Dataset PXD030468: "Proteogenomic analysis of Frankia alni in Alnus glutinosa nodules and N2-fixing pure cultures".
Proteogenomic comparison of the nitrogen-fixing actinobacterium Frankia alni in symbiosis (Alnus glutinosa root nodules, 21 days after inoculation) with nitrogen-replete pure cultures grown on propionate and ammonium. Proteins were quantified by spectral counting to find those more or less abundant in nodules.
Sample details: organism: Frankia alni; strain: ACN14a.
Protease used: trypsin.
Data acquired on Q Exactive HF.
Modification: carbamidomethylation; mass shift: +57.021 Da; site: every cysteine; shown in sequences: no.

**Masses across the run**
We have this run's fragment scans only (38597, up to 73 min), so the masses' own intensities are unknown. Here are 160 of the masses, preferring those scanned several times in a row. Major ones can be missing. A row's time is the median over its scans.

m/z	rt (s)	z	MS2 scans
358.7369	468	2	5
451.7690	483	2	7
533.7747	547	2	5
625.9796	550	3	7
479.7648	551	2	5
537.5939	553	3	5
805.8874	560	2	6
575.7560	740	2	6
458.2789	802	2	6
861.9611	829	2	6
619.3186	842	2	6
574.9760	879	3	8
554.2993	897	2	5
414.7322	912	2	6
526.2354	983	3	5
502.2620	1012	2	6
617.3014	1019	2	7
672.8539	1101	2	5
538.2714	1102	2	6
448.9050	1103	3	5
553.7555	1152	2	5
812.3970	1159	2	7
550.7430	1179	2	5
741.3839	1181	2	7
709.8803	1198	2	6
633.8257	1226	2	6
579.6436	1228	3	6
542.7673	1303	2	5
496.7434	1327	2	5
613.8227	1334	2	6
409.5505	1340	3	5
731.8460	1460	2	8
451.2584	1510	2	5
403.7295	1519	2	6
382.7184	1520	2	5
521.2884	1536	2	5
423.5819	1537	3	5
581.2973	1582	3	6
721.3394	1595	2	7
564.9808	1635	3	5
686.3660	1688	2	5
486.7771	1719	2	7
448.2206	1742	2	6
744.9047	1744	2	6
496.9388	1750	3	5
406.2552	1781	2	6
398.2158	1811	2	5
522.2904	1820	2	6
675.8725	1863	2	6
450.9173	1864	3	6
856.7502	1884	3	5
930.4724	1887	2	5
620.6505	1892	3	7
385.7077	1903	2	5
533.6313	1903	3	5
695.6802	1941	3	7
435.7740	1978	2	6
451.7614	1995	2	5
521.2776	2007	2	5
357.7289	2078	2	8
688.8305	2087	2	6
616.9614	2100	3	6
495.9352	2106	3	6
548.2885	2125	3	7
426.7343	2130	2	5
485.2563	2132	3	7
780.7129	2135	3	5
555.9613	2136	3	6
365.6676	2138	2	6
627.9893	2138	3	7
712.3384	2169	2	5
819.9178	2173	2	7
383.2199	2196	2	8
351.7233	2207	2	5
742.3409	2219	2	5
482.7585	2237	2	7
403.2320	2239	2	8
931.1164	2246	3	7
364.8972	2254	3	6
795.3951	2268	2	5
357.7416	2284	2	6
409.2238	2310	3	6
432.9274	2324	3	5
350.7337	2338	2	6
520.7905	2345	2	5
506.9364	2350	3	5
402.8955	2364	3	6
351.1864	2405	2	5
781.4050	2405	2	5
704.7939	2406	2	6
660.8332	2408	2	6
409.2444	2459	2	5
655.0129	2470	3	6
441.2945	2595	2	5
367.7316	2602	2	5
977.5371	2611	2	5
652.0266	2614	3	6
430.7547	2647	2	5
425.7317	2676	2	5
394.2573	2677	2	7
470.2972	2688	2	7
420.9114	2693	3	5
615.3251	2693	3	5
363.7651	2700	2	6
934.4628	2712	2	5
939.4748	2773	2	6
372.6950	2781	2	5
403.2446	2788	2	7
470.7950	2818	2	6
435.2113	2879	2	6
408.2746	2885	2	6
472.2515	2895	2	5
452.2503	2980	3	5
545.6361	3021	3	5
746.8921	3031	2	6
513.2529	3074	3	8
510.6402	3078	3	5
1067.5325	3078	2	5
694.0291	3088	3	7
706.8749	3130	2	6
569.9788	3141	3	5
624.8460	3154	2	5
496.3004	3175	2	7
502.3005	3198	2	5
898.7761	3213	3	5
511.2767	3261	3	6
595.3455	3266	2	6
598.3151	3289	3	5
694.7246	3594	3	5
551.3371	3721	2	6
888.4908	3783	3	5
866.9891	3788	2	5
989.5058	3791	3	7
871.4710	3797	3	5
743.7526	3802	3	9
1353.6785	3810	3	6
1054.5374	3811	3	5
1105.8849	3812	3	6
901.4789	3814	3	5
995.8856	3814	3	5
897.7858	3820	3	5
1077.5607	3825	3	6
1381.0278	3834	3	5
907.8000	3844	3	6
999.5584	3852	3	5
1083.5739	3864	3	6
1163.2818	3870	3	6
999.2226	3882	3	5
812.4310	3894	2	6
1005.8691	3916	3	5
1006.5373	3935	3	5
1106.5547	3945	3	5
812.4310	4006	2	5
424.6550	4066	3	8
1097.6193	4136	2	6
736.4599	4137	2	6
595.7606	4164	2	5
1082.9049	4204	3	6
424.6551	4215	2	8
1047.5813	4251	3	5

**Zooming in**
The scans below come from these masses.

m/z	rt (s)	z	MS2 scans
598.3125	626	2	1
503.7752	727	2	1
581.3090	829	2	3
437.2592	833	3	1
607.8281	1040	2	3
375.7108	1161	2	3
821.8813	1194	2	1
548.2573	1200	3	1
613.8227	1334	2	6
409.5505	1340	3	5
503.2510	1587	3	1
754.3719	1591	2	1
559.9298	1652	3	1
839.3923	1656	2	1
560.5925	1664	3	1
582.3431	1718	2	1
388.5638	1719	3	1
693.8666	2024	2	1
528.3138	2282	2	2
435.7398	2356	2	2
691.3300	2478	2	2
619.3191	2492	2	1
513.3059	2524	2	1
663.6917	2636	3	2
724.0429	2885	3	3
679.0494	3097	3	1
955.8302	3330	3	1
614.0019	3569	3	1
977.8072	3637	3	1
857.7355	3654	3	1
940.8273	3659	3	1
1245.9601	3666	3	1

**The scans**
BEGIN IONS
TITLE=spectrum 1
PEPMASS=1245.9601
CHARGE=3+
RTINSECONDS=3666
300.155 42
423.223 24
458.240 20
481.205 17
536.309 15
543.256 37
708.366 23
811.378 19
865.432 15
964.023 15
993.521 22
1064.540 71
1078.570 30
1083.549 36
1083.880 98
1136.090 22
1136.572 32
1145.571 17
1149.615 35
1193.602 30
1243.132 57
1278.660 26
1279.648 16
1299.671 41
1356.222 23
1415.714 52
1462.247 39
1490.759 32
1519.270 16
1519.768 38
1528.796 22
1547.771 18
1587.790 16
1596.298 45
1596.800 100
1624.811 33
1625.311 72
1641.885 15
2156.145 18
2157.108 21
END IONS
Leading candidate: ALDWGPGGGPDLIVDDGGDATLLIHEGVKAEEIFEK with an M+2 precursor
Confidence in the match: 99%
Competing matches: n/a
Marked peaks: 300.16 is b_3, 423.22 is y_3, 481.21 is internal PGGGPD, 536.31 is y_4, 543.26 is b_5, 708.37 is y_12++, 811.38 is b_9, 865.43 is y_7, 964.02 is y_17++, 993.52 is y_8, 1078.57 is y_20++, 1136.09 is y_21++, 1145.57 is y_33+++, 1149.62 is y_10, 1193.60 is y_22++, 1243.13 is y_23++, 1278.66 is y_11, 1299.67 is y_24++, 1356.22 is y_25++, 1415.71 is y_12, 1462.25 is y_27++, 1490.76 is y_28++, 1519.27 is y_29++, 1519.77 is y_29++ iso1, 1528.80 is y_13, 1547.77 is y_30++, 1587.79 is y_31-NH3++, 1596.30 is y_31++, 1596.80 is y_31++ iso1, 1624.81 is y_32++, 1625.31 is y_32++ iso1, 1641.89 is y_14, 2156.15 is y_20

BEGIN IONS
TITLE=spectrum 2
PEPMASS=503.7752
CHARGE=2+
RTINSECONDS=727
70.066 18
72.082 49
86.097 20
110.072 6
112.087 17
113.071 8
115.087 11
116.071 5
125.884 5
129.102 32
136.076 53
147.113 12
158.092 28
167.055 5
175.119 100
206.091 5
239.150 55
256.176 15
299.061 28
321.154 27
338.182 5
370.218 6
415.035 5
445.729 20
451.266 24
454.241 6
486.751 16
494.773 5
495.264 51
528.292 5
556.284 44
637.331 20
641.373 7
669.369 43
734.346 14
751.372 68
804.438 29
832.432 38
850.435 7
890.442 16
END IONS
Leading candidate: VRNGELYR
Confidence in the match: 99%
Competing matches: n/a
Marked peaks: 72.08 is V immonium, 86.10 is L/I immonium, 112.09 is R-NH3 immonium, 136.08 is Y immonium, 158.09 is y_1-NH3, 175.12 is y_1, 239.15 is b_2-NH3, 256.18 is b_2, 321.15 is y_2-NH3, 338.18 is y_2, 370.22 is b_3, 445.73 is y_7-NH3++, 451.27 is y_3, 454.24 is y_7++, 494.77 is p-H2O++, 495.26 is p-NH3++, 528.29 is a_5, 556.28 is b_5, 637.33 is y_5, 641.37 is a_6, 669.37 is b_6, 734.35 is y_6-NH3, 751.37 is y_6, 804.44 is a_7, 832.43 is b_7, 890.44 is y_7-NH3

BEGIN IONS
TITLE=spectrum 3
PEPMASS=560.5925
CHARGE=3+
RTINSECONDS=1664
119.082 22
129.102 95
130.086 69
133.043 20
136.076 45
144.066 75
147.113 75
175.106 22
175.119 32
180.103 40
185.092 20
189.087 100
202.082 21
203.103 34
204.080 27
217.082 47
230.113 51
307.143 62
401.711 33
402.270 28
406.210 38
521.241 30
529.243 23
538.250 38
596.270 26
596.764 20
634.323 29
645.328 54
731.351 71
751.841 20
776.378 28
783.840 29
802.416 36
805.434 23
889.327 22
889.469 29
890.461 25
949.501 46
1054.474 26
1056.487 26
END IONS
Leading candidate: DTGDTRETPAIDVCK with an M+2 precursor
Confidence in the match: 90%
Competing matches: n/a
Marked peaks: 129.10 is y_1-H2O, 130.09 is y_1-NH3, 133.04 is C(cam) immonium, 147.11 is y_1, 189.09 is a_2, 217.08 is b_2, 307.14 is y_2, 401.71 is y_7++, 406.21 is y_3, 521.24 is y_4, 634.32 is y_5, 645.33 is y_11++, 731.35 is y_13++, 802.42 is y_7

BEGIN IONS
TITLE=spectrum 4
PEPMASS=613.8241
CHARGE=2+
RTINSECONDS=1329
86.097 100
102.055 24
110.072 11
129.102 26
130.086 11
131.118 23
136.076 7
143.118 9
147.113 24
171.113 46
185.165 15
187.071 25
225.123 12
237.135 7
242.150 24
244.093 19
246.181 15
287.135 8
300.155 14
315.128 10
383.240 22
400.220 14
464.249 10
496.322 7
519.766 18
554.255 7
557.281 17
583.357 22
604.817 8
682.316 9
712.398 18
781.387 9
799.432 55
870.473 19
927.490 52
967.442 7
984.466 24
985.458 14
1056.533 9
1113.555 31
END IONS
Leading candidate: LGEGASESLHVK
Confidence in the match: 99%
Competing matches: n/a
Marked peaks: 86.10 is L/I immonium, 102.06 is E immonium, 110.07 is H immonium, 129.10 is y_1-H2O, 130.09 is y_1-NH3, 143.12 is a_2, 147.11 is y_1, 171.11 is b_2, 187.07 is internal GE, 237.14 is internal HV, 244.09 is internal GEG, 246.18 is y_2, 300.16 is b_3, 315.13 is internal GEGA, 383.24 is y_3, 400.22 is y_7++, 464.25 is y_9++, 496.32 is y_4, 519.77 is y_10-H2O++, 557.28 is y_11++, 583.36 is y_5, 604.82 is p-H2O++, 712.40 is y_6, 799.43 is y_7, 870.47 is y_8, 927.49 is y_9, 1056.53 is y_10, 1113.56 is y_11

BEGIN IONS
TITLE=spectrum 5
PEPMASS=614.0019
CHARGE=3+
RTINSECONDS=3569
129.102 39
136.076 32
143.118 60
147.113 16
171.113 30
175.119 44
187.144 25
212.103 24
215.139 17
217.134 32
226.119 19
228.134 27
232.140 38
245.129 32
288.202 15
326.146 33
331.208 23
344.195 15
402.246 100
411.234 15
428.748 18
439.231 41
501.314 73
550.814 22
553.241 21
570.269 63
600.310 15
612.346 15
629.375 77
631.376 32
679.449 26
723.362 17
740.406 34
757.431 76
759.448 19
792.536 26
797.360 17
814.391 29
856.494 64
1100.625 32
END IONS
Leading candidate: GIPNNLMPFVQQVAVGR
Confidence in the match: 99%
Competing matches: n/a
Marked peaks: 143.12 is a_2, 171.11 is b_2, 175.12 is y_1, 212.10 is internal PN, 217.13 is internal PF-CO, 228.13 is internal NL, 232.14 is y_2, 245.13 is internal PF, 326.15 is internal PNN, 331.21 is y_3, 344.20 is internal PFV, 402.25 is y_4, 428.75 is y_8++, 439.23 is internal IPNN, 501.31 is y_5, 550.81 is y_10++, 570.27 is internal PNNLM, 600.31 is internal PFVQQ, 612.35 is y_6-NH3, 629.38 is y_6, 740.41 is y_7-NH3, 757.43 is y_7, 856.49 is y_8, 1100.63 is y_10

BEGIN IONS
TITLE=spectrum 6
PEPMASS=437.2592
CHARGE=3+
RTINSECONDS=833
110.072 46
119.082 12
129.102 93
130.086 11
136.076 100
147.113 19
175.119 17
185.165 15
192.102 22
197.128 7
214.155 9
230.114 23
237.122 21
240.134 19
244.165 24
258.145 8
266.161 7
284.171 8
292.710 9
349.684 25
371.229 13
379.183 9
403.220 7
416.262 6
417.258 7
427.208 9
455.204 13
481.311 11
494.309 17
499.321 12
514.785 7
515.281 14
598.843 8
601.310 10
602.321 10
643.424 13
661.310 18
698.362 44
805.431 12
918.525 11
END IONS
Leading candidate: IKEKLPGYHPK
Confidence in the match: 95%
Competing matches: n/a
Marked peaks: 110.07 is H immonium, 129.10 is y_1-H2O, 130.09 is y_1-NH3, 136.08 is Y immonium, 147.11 is y_1, 240.13 is internal KE-H2O, 244.17 is y_2, 258.15 is internal KE, 349.68 is y_6++, 371.23 is b_3, 455.20 is internal PGYH, 481.31 is b_4-H2O, 499.32 is b_4, 598.84 is y_10++, 601.31 is y_5, 698.36 is y_6

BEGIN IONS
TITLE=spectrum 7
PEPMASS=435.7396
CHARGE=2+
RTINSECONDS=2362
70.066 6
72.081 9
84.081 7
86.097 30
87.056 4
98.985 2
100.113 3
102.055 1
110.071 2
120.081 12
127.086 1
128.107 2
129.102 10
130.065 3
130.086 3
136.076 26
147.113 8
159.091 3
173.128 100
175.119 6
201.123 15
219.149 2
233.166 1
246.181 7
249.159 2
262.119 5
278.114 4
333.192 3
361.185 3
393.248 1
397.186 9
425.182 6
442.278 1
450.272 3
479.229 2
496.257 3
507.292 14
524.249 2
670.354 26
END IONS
Leading candidate: SIYGGFVK
Confidence in the match: 50%
Competing matches: SLYGGFVK [50%]
The sequence fits with Ile and with Leu.
Marked peaks for the leading candidate: 72.08 is V immonium, 84.08 is K-NH3 immonium, 86.10 is L/I immonium, 120.08 is F immonium, 129.10 is y_1-H2O, 130.09 is y_1-NH3, 136.08 is Y immonium, 147.11 is y_1, 173.13 is a_2, 201.12 is b_2, 246.18 is y_2, 262.12 is internal GGF, 278.11 is internal YGG, 361.19 is internal GGFV, 393.25 is y_3, 425.18 is internal YGGF, 450.27 is y_4, 507.29 is y_5, 670.35 is y_6

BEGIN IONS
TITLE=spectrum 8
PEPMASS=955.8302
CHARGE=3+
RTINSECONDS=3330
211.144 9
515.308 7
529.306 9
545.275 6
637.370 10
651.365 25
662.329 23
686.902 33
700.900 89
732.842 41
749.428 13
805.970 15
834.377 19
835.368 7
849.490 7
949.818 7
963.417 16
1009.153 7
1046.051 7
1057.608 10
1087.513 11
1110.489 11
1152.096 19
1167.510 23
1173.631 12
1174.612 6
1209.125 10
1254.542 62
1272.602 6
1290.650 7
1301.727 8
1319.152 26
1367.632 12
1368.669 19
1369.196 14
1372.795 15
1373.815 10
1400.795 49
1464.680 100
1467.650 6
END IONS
Leading candidate: unknown

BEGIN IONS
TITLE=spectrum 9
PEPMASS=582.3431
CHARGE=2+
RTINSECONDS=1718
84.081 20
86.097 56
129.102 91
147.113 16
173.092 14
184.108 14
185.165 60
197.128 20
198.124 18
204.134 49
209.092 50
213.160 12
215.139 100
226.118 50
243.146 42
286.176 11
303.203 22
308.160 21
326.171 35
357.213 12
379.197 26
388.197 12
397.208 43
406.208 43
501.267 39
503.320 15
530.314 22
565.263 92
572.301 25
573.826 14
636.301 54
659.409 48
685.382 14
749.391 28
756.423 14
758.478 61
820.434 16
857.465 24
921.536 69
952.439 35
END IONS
Leading candidate: NKYVGVSLVGK
Confidence in the match: 99%
Competing matches: n/a
Marked peaks: 84.08 is K-NH3 immonium, 86.10 is L/I immonium, 129.10 is y_1-H2O, 147.11 is y_1, 204.13 is y_2, 226.12 is b_2-NH3, 243.15 is b_2, 286.18 is y_3-NH3, 303.20 is y_3, 357.21 is internal GVSL, 388.20 is b_3-H2O, 406.21 is b_3, 503.32 is y_5, 573.83 is p-NH3++, 659.41 is y_7, 758.48 is y_8, 921.54 is y_9

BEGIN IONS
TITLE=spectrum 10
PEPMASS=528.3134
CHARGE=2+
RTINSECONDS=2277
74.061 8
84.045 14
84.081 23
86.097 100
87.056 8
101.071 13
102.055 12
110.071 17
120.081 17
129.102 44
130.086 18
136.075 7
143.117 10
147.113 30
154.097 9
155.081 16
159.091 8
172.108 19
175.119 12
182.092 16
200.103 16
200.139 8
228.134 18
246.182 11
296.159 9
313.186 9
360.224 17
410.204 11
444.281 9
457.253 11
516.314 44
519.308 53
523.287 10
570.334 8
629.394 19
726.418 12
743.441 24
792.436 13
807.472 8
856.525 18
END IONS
Leading candidate: no confident match

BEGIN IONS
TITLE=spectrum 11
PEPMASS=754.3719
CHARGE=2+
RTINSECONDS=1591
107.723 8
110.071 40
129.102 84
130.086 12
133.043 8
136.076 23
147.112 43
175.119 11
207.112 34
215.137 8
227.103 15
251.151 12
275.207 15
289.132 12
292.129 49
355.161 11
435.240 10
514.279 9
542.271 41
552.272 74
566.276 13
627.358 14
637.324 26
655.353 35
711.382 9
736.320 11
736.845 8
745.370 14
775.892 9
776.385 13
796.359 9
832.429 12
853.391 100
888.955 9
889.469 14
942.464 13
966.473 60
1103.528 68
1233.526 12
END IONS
Leading candidate: AYGIHLGTEMCKK
Confidence in the match: 99%
Competing matches: n/a
Marked peaks: 110.07 is H immonium, 129.10 is y_1-H2O, 130.09 is y_1-NH3, 133.04 is C(cam) immonium, 136.08 is Y immonium, 147.11 is y_1, 207.11 is a_2, 251.15 is internal IH, 275.21 is y_2, 289.13 is internal CK, 292.13 is b_3, 435.24 is y_3, 514.28 is a_5, 542.27 is b_5, 552.27 is y_9++, 566.28 is y_4, 627.36 is a_6, 637.32 is y_11++, 655.35 is b_6, 745.37 is p-H2O++, 796.36 is y_6, 853.39 is y_7, 942.46 is b_9, 966.47 is y_8, 1103.53 is y_9, 1233.53 is b_11

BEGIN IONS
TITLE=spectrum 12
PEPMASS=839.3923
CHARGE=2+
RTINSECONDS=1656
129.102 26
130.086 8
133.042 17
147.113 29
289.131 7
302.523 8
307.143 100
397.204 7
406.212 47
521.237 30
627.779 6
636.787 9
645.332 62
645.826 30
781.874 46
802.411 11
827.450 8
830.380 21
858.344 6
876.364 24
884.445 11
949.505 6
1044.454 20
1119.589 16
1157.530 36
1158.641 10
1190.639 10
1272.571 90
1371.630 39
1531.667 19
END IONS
Leading candidate: DTGDTRETPAIDVCK
Confidence in the match: 99%
Competing matches: n/a
Marked peaks: 129.10 is y_1-H2O, 130.09 is y_1-NH3, 133.04 is C(cam) immonium, 147.11 is y_1, 289.13 is y_2-H2O, 307.14 is y_2, 397.20 is internal PAID, 406.21 is y_3, 521.24 is y_4, 627.78 is b_12-H2O++, 636.79 is b_12++, 645.33 is y_11++, 781.87 is y_14++, 802.41 is y_7, 830.38 is p-H2O++, 858.34 is b_8-H2O, 876.36 is b_8, 1044.45 is b_10, 1157.53 is b_11, 1272.57 is b_12, 1371.63 is b_13, 1531.67 is b_14

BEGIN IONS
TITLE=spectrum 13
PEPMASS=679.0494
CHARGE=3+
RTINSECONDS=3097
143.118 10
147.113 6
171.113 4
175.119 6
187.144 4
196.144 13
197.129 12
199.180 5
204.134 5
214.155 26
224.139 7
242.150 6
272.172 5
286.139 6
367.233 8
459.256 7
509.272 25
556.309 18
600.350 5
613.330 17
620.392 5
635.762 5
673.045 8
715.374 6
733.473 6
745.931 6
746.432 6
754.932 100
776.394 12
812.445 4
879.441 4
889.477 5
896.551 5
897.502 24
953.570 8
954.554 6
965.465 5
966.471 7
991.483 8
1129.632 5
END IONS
Leading candidate: QIGIDPPRGVLLYGPPGTGK
Confidence in the match: 99%
Competing matches: n/a
Marked peaks: 143.12 is internal IG-CO, 147.11 is y_1, 171.11 is internal IG, 204.13 is y_2, 214.16 is a_2, 224.14 is b_2-H2O, 242.15 is b_2, 286.14 is internal GID, 459.26 is y_5, 509.27 is b_5-H2O, 556.31 is y_6, 613.33 is y_7, 673.05 is p-H2O+++, 745.93 is y_15-H2O++, 746.43 is y_15-H2O++ iso1, 754.93 is y_15++, 776.39 is y_8, 812.45 is y_16++, 889.48 is y_9, 897.50 is y_18++, 1129.63 is b_11-NH3

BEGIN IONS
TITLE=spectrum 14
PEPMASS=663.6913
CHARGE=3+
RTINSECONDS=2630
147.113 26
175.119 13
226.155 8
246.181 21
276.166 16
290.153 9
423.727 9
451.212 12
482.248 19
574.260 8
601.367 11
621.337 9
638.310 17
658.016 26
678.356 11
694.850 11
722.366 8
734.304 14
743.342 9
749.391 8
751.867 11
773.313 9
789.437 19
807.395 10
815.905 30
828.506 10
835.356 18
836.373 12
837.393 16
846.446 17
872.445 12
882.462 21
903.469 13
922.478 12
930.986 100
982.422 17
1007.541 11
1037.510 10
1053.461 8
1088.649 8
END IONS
Leading candidate: KPGMTRDDLFNINAGIVK
Confidence in the match: 99%
Competing matches: n/a
Marked peaks: 147.11 is y_1, 226.16 is b_2, 246.18 is y_2, 451.21 is b_8++, 601.37 is y_6, 638.31 is b_11++, 658.02 is p-NH3+++, 694.85 is b_12++, 751.87 is b_13++, 807.40 is b_15-NH3++, 815.91 is b_15++, 872.45 is b_16++, 882.46 is y_16++, 922.48 is y_17-NH3++, 930.99 is y_17++, 1088.65 is y_10

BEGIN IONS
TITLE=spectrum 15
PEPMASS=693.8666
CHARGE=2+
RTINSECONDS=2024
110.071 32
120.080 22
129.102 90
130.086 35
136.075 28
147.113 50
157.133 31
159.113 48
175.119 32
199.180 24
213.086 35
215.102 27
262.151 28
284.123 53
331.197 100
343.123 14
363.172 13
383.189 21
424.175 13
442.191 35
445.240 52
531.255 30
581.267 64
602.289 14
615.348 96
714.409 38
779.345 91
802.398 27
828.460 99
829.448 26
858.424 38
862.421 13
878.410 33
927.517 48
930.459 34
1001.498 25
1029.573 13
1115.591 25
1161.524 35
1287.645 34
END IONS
Leading candidate: unknown

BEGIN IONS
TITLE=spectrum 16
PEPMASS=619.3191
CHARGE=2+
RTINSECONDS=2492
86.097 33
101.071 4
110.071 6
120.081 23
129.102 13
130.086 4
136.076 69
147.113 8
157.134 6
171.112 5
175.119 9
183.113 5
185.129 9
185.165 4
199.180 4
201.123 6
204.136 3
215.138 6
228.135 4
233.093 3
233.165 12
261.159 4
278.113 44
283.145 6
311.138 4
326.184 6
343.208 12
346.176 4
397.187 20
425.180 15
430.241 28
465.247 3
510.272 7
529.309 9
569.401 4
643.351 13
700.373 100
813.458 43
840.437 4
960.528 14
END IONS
Leading candidate: GGYFIGNVSPAR
Confidence in the match: 99%
Competing matches: n/a
Marked peaks: 86.10 is L/I immonium, 120.08 is F immonium, 136.08 is Y immonium, 171.11 is internal IG, 175.12 is y_1, 233.17 is internal FI-CO, 261.16 is internal FI, 278.11 is b_3, 283.15 is internal YF-CO, 311.14 is internal YF, 326.18 is y_3-NH3, 343.21 is y_3, 397.19 is a_4, 425.18 is b_4, 430.24 is y_4, 529.31 is y_5, 643.35 is y_6, 700.37 is y_7, 813.46 is y_8, 960.53 is y_9

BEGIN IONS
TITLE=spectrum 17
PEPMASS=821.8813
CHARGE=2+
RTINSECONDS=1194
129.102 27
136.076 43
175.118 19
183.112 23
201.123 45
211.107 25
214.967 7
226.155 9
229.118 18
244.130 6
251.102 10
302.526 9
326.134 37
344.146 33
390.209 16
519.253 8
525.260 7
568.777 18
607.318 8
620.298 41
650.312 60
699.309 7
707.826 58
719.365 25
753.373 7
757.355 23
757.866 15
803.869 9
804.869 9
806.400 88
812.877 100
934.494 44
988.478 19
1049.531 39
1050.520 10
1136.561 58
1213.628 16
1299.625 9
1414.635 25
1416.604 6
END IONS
Leading candidate: EVDYSDKSVTENTR
Confidence in the match: 99%
Competing matches: n/a
Marked peaks: 136.08 is Y immonium, 175.12 is y_1, 201.12 is a_2, 211.11 is b_2-H2O, 229.12 is b_2, 244.13 is internal DK, 251.10 is internal YS, 326.13 is b_3-H2O, 344.15 is b_3, 390.21 is y_3, 519.25 is y_4, 525.26 is y_9++, 568.78 is y_10++, 620.30 is y_5, 650.31 is y_11++, 699.31 is y_12-NH3++, 707.83 is y_12++, 719.37 is y_6, 757.36 is y_13++, 806.40 is y_7, 812.88 is p-H2O++, 934.49 is y_8, 1049.53 is y_9, 1136.56 is y_10, 1299.63 is y_11, 1414.64 is y_12

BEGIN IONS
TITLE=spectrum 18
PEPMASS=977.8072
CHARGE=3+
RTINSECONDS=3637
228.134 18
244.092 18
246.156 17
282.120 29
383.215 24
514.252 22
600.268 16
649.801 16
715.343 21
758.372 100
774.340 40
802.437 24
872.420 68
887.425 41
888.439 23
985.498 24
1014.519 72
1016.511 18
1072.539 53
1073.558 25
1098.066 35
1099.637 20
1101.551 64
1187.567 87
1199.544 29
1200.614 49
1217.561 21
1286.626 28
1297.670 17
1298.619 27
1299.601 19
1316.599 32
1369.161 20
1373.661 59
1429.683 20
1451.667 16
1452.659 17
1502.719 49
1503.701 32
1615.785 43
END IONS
Leading candidate: GHSYSEIINESVIESVDSLNPFMHAR
Confidence in the match: 99%
Competing matches: n/a
Marked peaks: 228.13 is internal IN, 244.09 is internal NE, 246.16 is y_2, 282.12 is b_3, 383.22 is y_3, 514.25 is y_4, 600.27 is b_11-H2O++, 649.80 is b_12-H2O++, 715.34 is b_13++, 758.37 is y_6, 774.34 is b_7, 872.42 is y_7, 887.43 is b_8, 985.50 is y_8, 1072.54 is y_9, 1187.57 is y_10, 1199.54 is b_11-H2O, 1200.61 is y_21++, 1217.56 is b_11, 1286.63 is y_11, 1298.62 is b_12-H2O, 1299.60 is b_12-NH3, 1316.60 is b_12, 1369.16 is y_24++, 1373.66 is y_12, 1429.68 is b_13, 1502.72 is y_13, 1615.79 is y_14

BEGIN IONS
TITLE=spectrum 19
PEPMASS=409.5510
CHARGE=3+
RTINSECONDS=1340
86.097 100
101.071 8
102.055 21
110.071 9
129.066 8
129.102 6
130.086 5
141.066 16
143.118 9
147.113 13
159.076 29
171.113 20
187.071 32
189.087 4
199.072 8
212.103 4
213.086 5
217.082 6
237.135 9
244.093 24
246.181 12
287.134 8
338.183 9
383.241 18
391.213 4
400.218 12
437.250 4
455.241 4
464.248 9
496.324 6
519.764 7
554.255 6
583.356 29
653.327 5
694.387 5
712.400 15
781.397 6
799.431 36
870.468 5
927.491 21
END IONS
Same neutral mass as scan 4, in a different charge state and at about the same time. The peaks in common include scan 4's y_4, y_5, y_6, y_7, y_7++, y_8, y_9 and y_9++.
Leading candidate: LGEGASESLHVK
Confidence in the match: 99%
Competing matches: n/a
Marked peaks: 86.10 is L/I immonium, 101.07 is internal GA-CO, 102.06 is E immonium, 110.07 is H immonium, 129.07 is internal GA, 129.10 is y_1-H2O, 130.09 is y_1-NH3, 141.07 is internal AS-H2O, 143.12 is a_2, 147.11 is y_1, 159.08 is internal AS, 171.11 is b_2, 187.07 is internal GE, 189.09 is internal SE-CO, 199.07 is internal SE-H2O, 217.08 is internal SE, 237.14 is internal HV, 244.09 is internal GEG, 246.18 is y_2, 338.18 is internal SLH, 383.24 is y_3, 391.21 is y_7-H2O++, 400.22 is y_7++, 437.25 is internal SLHV, 455.24 is y_9-H2O++, 464.25 is y_9++, 496.32 is y_4, 519.76 is y_10-H2O++, 583.36 is y_5, 694.39 is y_6-H2O, 712.40 is y_6, 799.43 is y_7, 870.47 is y_8, 927.49 is y_9

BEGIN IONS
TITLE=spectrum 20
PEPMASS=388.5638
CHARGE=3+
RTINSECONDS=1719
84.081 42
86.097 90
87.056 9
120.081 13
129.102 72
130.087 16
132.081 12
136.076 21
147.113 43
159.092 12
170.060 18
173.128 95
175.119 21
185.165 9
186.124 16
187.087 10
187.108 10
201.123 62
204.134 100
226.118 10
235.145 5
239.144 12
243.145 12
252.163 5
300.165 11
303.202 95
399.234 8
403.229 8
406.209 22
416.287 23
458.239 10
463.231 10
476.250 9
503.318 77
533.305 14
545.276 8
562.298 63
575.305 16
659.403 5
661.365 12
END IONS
Same neutral mass as scan 9, in a different charge state and at about the same time. The peaks in common include scan 9's b_2, b_3, y_1, y_2, y_3, y_5 and y_7.
Leading candidate: NKYVGVSLVGK
Confidence in the match: 99%
Competing matches: n/a
Marked peaks: 84.08 is K-NH3 immonium, 86.10 is L/I immonium, 87.06 is a_1, 129.10 is y_1-H2O, 130.09 is y_1-NH3, 136.08 is Y immonium, 147.11 is y_1, 173.13 is internal SL-CO, 186.12 is y_2-H2O, 187.11 is y_2-NH3, 201.12 is internal SL, 204.13 is y_2, 226.12 is b_2-NH3, 243.15 is b_2, 252.16 is y_5++, 303.20 is y_3, 406.21 is b_3, 416.29 is y_4, 503.32 is y_5, 545.28 is b_5-NH3, 562.30 is b_5, 659.40 is y_7, 661.37 is b_6

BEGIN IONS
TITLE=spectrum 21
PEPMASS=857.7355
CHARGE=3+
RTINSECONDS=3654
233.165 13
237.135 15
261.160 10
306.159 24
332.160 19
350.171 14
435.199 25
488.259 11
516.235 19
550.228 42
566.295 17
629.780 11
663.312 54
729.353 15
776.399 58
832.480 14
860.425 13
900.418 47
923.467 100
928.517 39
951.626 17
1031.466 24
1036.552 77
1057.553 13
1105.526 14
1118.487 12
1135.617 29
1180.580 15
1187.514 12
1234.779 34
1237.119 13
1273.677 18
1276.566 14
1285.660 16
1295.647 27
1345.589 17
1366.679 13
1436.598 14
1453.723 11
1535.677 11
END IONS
Leading candidate: HVLSEYGNMSSACVLFILDEMR
Confidence in the match: 99%
Competing matches: n/a
Marked peaks: 233.17 is internal LF-CO, 237.14 is b_2, 261.16 is internal LF, 306.16 is y_2, 332.16 is y_5++, 435.20 is y_3, 516.24 is b_9++, 550.23 is y_4, 566.30 is b_5, 629.78 is b_12-H2O++, 663.31 is y_5, 729.35 is b_6, 776.40 is y_6, 900.42 is b_8, 923.47 is y_7, 1031.47 is b_9, 1036.55 is y_8, 1118.49 is b_10, 1135.62 is y_9, 1187.51 is b_11-H2O, 1276.57 is b_12, 1295.65 is y_10, 1366.68 is y_11, 1436.60 is b_13, 1453.72 is y_12, 1535.68 is b_14

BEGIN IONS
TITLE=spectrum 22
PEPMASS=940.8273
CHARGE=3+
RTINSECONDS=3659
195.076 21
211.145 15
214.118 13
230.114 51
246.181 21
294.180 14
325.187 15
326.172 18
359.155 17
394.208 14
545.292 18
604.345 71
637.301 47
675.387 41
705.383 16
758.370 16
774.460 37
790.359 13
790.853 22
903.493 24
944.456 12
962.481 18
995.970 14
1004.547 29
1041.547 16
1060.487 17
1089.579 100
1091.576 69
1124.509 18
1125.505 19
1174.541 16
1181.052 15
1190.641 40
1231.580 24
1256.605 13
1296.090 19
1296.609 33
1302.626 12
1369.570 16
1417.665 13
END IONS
Leading candidate: VSEALEYGLVGVNEGIVSTEVAPFGGVK
Confidence in the match: 90%
Competing matches: n/a
Marked peaks: 214.12 is internal GGV, 246.18 is y_2, 604.35 is y_6, 675.39 is y_7, 903.49 is y_9, 962.48 is b_9, 1004.55 is y_10, 1091.58 is y_11, 1190.64 is y_12

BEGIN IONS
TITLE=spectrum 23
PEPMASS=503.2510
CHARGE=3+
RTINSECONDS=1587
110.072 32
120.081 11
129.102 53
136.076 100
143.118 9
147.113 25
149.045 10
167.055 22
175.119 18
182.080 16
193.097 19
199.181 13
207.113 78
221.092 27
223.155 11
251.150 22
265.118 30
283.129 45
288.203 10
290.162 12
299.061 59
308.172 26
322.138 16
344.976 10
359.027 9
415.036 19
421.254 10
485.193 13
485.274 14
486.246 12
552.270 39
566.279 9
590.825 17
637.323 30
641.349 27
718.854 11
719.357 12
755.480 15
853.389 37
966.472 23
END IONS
Same neutral mass as scan 11, in a different charge state and at about the same time. Shared peaks include scan 11's y_1, y_4, y_7, y_8, y_9++ and y_11++.
Leading candidate: AYGIHLGTEMCKK
Confidence in the match: 99%
Competing matches: n/a
Marked peaks: 110.07 is H immonium, 129.10 is y_1-H2O, 136.08 is Y immonium, 147.11 is y_1, 207.11 is a_2, 308.17 is internal GIH, 421.25 is internal GIHL, 552.27 is y_9++, 566.28 is y_4, 637.32 is y_11++, 718.85 is y_12++, 719.36 is y_12++ iso1, 853.39 is y_7, 966.47 is y_8

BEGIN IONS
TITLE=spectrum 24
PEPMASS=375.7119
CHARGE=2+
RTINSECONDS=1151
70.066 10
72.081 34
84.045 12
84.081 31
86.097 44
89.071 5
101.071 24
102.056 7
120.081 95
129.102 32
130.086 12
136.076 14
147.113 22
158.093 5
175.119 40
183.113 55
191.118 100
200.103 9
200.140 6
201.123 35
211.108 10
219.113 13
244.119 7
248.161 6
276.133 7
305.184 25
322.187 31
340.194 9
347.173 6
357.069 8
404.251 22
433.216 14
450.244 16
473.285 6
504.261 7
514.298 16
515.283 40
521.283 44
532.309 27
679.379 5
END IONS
Leading candidate: AFQVGTK
Confidence in the match: 99%
Competing matches: n/a
Marked peaks: 72.08 is V immonium, 84.05 is Q-NH3 immonium, 84.08 is K-NH3 immonium, 101.07 is Q immonium, 120.08 is F immonium, 129.10 is y_1-H2O, 130.09 is y_1-NH3, 147.11 is y_1, 191.12 is a_2, 219.11 is b_2, 248.16 is y_2, 276.13 is internal FQ, 305.18 is y_3, 340.19 is y_6++, 347.17 is b_3, 404.25 is y_4, 514.30 is y_5-H2O, 515.28 is y_5-NH3, 532.31 is y_5, 679.38 is y_6

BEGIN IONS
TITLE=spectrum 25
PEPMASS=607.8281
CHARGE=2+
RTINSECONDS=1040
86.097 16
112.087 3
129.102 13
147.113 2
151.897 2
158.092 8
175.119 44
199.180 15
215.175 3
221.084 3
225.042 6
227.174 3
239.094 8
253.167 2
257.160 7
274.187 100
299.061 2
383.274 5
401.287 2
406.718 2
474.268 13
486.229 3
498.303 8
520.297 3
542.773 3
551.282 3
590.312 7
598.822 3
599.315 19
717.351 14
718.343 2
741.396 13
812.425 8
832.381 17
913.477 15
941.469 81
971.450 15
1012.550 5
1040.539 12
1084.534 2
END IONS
Leading candidate: LLRDNEAEVR
Confidence in the match: 99%
Competing matches: n/a
Marked peaks: 86.10 is L/I immonium, 112.09 is R-NH3 immonium, 158.09 is y_1-NH3, 175.12 is y_1, 199.18 is a_2, 227.17 is b_2, 257.16 is y_2-NH3, 274.19 is y_2, 383.27 is b_3, 406.72 is b_7++, 474.27 is y_4, 486.23 is y_8-NH3++, 498.30 is b_4, 542.77 is y_9-NH3++, 551.28 is y_9++, 598.82 is p-H2O++, 599.32 is p-NH3++, 717.35 is y_6, 741.40 is b_6, 812.43 is b_7, 832.38 is y_7, 913.48 is a_8, 941.47 is b_8, 971.45 is y_8-NH3, 1040.54 is b_9, 1084.53 is y_9-NH3

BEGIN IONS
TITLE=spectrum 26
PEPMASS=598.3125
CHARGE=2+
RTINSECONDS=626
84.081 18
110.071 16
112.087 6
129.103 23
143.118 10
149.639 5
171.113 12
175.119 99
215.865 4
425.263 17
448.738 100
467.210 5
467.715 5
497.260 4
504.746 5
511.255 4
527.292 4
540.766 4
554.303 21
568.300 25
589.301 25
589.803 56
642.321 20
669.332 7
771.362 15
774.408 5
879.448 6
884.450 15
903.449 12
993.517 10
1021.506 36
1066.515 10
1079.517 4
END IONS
Leading candidate: QRLEDELHR
Confidence in the match: 80%
Competing matches: something unlisted [20%]
Marked peaks: 110.07 is H immonium, 112.09 is R-NH3 immonium, 175.12 is y_1, 425.26 is y_3, 511.26 is b_8++, 527.29 is b_4, 554.30 is y_4, 589.30 is p-H2O++, 589.80 is p-NH3++, 642.32 is b_5, 669.33 is y_5, 771.36 is b_6, 884.45 is b_7, 993.52 is a_8, 1021.51 is b_8

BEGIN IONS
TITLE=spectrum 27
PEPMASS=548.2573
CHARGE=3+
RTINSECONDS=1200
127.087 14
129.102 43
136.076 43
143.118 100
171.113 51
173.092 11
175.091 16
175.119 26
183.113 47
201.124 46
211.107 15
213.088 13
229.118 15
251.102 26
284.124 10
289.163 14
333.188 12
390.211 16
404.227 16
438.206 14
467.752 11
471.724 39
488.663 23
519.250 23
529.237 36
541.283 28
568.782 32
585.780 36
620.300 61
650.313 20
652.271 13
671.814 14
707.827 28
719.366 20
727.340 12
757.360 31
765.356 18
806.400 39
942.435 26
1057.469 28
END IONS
The same neutral mass as scan 17, at another charge and at about the same time. Shared peaks include scan 17's y_4, y_5, y_6, y_7, y_10++, y_11++, y_12++ and y_13++.
Leading candidate: EVDYSDKSVTENTR
Confidence in the match: 99%
Competing matches: n/a
Marked peaks: 136.08 is Y immonium, 175.12 is y_1, 201.12 is a_2, 211.11 is b_2-H2O, 229.12 is b_2, 390.21 is y_3, 467.75 is y_8++, 519.25 is y_4, 568.78 is y_10++, 620.30 is y_5, 650.31 is y_11++, 707.83 is y_12++, 719.37 is y_6, 757.36 is y_13++, 806.40 is y_7

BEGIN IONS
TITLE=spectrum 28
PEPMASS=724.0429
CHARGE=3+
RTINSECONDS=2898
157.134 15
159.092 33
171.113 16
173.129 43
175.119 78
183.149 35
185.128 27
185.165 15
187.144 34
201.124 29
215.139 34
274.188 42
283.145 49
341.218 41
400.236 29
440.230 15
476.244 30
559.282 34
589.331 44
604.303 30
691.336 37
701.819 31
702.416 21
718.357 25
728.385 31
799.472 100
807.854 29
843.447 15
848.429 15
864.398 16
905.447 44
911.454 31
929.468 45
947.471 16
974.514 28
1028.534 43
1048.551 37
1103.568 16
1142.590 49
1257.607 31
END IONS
Leading candidate: SIEREINSVNDNPLIDVSR
Confidence in the match: 99%
Competing matches: n/a
Marked peaks: 173.13 is a_2, 175.12 is y_1, 201.12 is b_2, 400.24 is y_7++, 476.24 is y_4, 589.33 is y_5, 702.42 is y_6, 718.36 is p-NH3+++, 728.39 is b_6, 799.47 is y_7, 905.45 is b_16++, 911.45 is b_8-H2O, 929.47 is b_8, 1028.53 is b_9, 1142.59 is b_10, 1257.61 is b_11

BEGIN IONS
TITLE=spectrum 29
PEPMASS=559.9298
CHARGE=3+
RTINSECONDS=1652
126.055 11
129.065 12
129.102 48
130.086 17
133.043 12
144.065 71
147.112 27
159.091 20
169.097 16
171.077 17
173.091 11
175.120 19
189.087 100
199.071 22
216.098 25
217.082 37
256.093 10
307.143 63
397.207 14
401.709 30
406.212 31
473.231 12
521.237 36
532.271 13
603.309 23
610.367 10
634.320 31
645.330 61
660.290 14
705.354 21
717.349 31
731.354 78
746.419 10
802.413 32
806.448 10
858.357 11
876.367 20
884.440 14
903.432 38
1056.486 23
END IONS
Same neutral mass as scan 12, in a different charge state and at about the same time. Recurring here: that scan's b_8, y_1, y_2, y_3, y_4, y_7 and y_11++.
Leading candidate: DTGDTRETPAIDVCK
Confidence in the match: 99%
Competing matches: n/a
Marked peaks: 129.10 is y_1-H2O, 130.09 is y_1-NH3, 133.04 is C(cam) immonium, 147.11 is y_1, 169.10 is internal PA, 189.09 is a_2, 199.07 is b_2-H2O, 217.08 is b_2, 256.09 is b_3-H2O, 307.14 is y_2, 397.21 is internal PAID, 401.71 is y_7++, 406.21 is y_3, 521.24 is y_4, 634.32 is y_5, 645.33 is y_11++, 705.35 is y_6, 731.35 is y_13++, 802.41 is y_7, 858.36 is b_8-H2O, 876.37 is b_8

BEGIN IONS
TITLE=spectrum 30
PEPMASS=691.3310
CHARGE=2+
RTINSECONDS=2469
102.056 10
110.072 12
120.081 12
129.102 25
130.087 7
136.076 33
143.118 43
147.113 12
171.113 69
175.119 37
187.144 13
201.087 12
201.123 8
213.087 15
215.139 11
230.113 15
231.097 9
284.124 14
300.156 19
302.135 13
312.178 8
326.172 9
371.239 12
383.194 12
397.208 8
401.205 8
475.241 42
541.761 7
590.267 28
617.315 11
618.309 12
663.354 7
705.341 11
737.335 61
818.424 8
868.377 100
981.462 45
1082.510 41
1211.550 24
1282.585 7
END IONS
Leading candidate: VAETLMFDYHR
Confidence in the match: 99%
Competing matches: n/a
Marked peaks: 102.06 is E immonium, 110.07 is H immonium, 120.08 is F immonium, 136.08 is Y immonium, 143.12 is a_2, 171.11 is b_2, 175.12 is y_1, 187.14 is internal TL-CO, 201.09 is internal AE, 213.09 is internal ET-H2O, 215.14 is internal TL, 231.10 is internal ET, 284.12 is internal AET-H2O, 300.16 is b_3, 302.14 is internal AET, 312.18 is y_2, 383.19 is b_4-H2O, 401.21 is b_4, 475.24 is y_3, 541.76 is y_8++, 590.27 is y_4, 737.34 is y_5, 868.38 is y_6, 981.46 is y_7, 1082.51 is y_8, 1211.55 is y_9, 1282.59 is y_10

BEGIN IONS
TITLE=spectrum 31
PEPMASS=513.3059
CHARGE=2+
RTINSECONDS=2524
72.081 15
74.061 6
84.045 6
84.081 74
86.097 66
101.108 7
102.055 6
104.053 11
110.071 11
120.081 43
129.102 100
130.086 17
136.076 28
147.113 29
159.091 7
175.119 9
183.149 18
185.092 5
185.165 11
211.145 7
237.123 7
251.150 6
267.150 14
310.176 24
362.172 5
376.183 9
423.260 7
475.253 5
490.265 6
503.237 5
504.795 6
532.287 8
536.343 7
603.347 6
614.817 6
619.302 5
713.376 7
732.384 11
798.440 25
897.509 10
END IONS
Leading candidate: KVFDLLYK
Confidence in the match: 99%
Competing matches: n/a
Marked peaks: 72.08 is V immonium, 84.08 is K-NH3 immonium, 86.10 is L/I immonium, 101.11 is a_1, 120.08 is F immonium, 129.10 is y_1-H2O, 130.09 is y_1-NH3, 136.08 is Y immonium, 147.11 is y_1, 211.15 is b_2-NH3, 237.12 is b_4-NH3++, 310.18 is y_2, 362.17 is internal VFD, 423.26 is y_3, 475.25 is internal VFDL, 490.27 is b_4, 504.80 is p-NH3++, 536.34 is y_4, 603.35 is b_5, 798.44 is y_6, 897.51 is y_7

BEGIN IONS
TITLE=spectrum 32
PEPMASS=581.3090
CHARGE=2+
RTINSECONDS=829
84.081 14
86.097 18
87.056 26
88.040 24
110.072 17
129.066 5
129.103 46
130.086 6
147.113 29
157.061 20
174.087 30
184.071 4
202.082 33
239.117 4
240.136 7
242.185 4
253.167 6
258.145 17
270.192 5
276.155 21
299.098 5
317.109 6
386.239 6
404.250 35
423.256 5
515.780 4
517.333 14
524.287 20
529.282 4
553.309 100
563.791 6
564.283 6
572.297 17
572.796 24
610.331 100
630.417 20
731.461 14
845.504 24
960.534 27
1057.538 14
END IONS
Leading candidate: NSDNTLIKEK
Confidence in the match: 99%
Competing matches: n/a
Marked peaks: 84.08 is K-NH3 immonium, 86.10 is L/I immonium, 87.06 is a_1, 88.04 is D immonium, 129.10 is y_1-H2O, 130.09 is y_1-NH3, 147.11 is y_1, 174.09 is a_2, 184.07 is b_2-H2O, 202.08 is b_2, 242.19 is internal IK, 258.15 is y_2-H2O, 276.16 is y_2, 299.10 is b_3-H2O, 317.11 is b_3, 386.24 is y_3-H2O, 404.25 is y_3, 423.26 is y_7++, 517.33 is y_4, 524.29 is y_9++, 572.30 is p-H2O++, 572.80 is p-NH3++, 630.42 is y_5, 731.46 is y_6, 845.50 is y_7, 960.53 is y_8

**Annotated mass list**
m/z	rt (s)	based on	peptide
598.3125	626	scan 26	QRLEDELHR (uncertain)
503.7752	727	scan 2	VRNGELYR
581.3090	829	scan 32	NSDNTLIKEK
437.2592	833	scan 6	IKEKLPGYHPK
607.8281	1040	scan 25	LLRDNEAEVR
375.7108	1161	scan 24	AFQVGTK
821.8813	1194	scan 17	EVDYSDKSVTENTR
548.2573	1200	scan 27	EVDYSDKSVTENTR
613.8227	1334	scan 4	LGEGASESLHVK
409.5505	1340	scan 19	LGEGASESLHVK
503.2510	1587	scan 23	AYGIHLGTEMCKK
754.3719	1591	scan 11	AYGIHLGTEMCKK
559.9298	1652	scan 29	DTGDTRETPAIDVCK
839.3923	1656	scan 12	DTGDTRETPAIDVCK
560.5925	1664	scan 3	DTGDTRETPAIDVCK with an M+2 precursor
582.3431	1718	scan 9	NKYVGVSLVGK
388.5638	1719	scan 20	NKYVGVSLVGK
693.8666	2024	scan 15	unknown
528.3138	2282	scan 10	unknown
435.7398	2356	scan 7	SIYGGFVK (I or L uncertain)
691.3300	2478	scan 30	VAETLMFDYHR
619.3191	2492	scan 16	GGYFIGNVSPAR
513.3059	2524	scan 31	KVFDLLYK
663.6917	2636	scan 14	KPGMTRDDLFNINAGIVK
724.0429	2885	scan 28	SIEREINSVNDNPLIDVSR
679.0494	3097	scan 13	QIGIDPPRGVLLYGPPGTGK
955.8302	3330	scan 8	unknown
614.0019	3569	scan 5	GIPNNLMPFVQQVAVGR
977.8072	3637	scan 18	GHSYSEIINESVIESVDSLNPFMHAR
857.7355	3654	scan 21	HVLSEYGNMSSACVLFILDEMR
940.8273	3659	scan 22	VSEALEYGLVGVNEGIVSTEVAPFGGVK
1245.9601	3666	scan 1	ALDWGPGGGPDLIVDDGGDATLLIHEGVKAEEIFEK with an M+2 precursor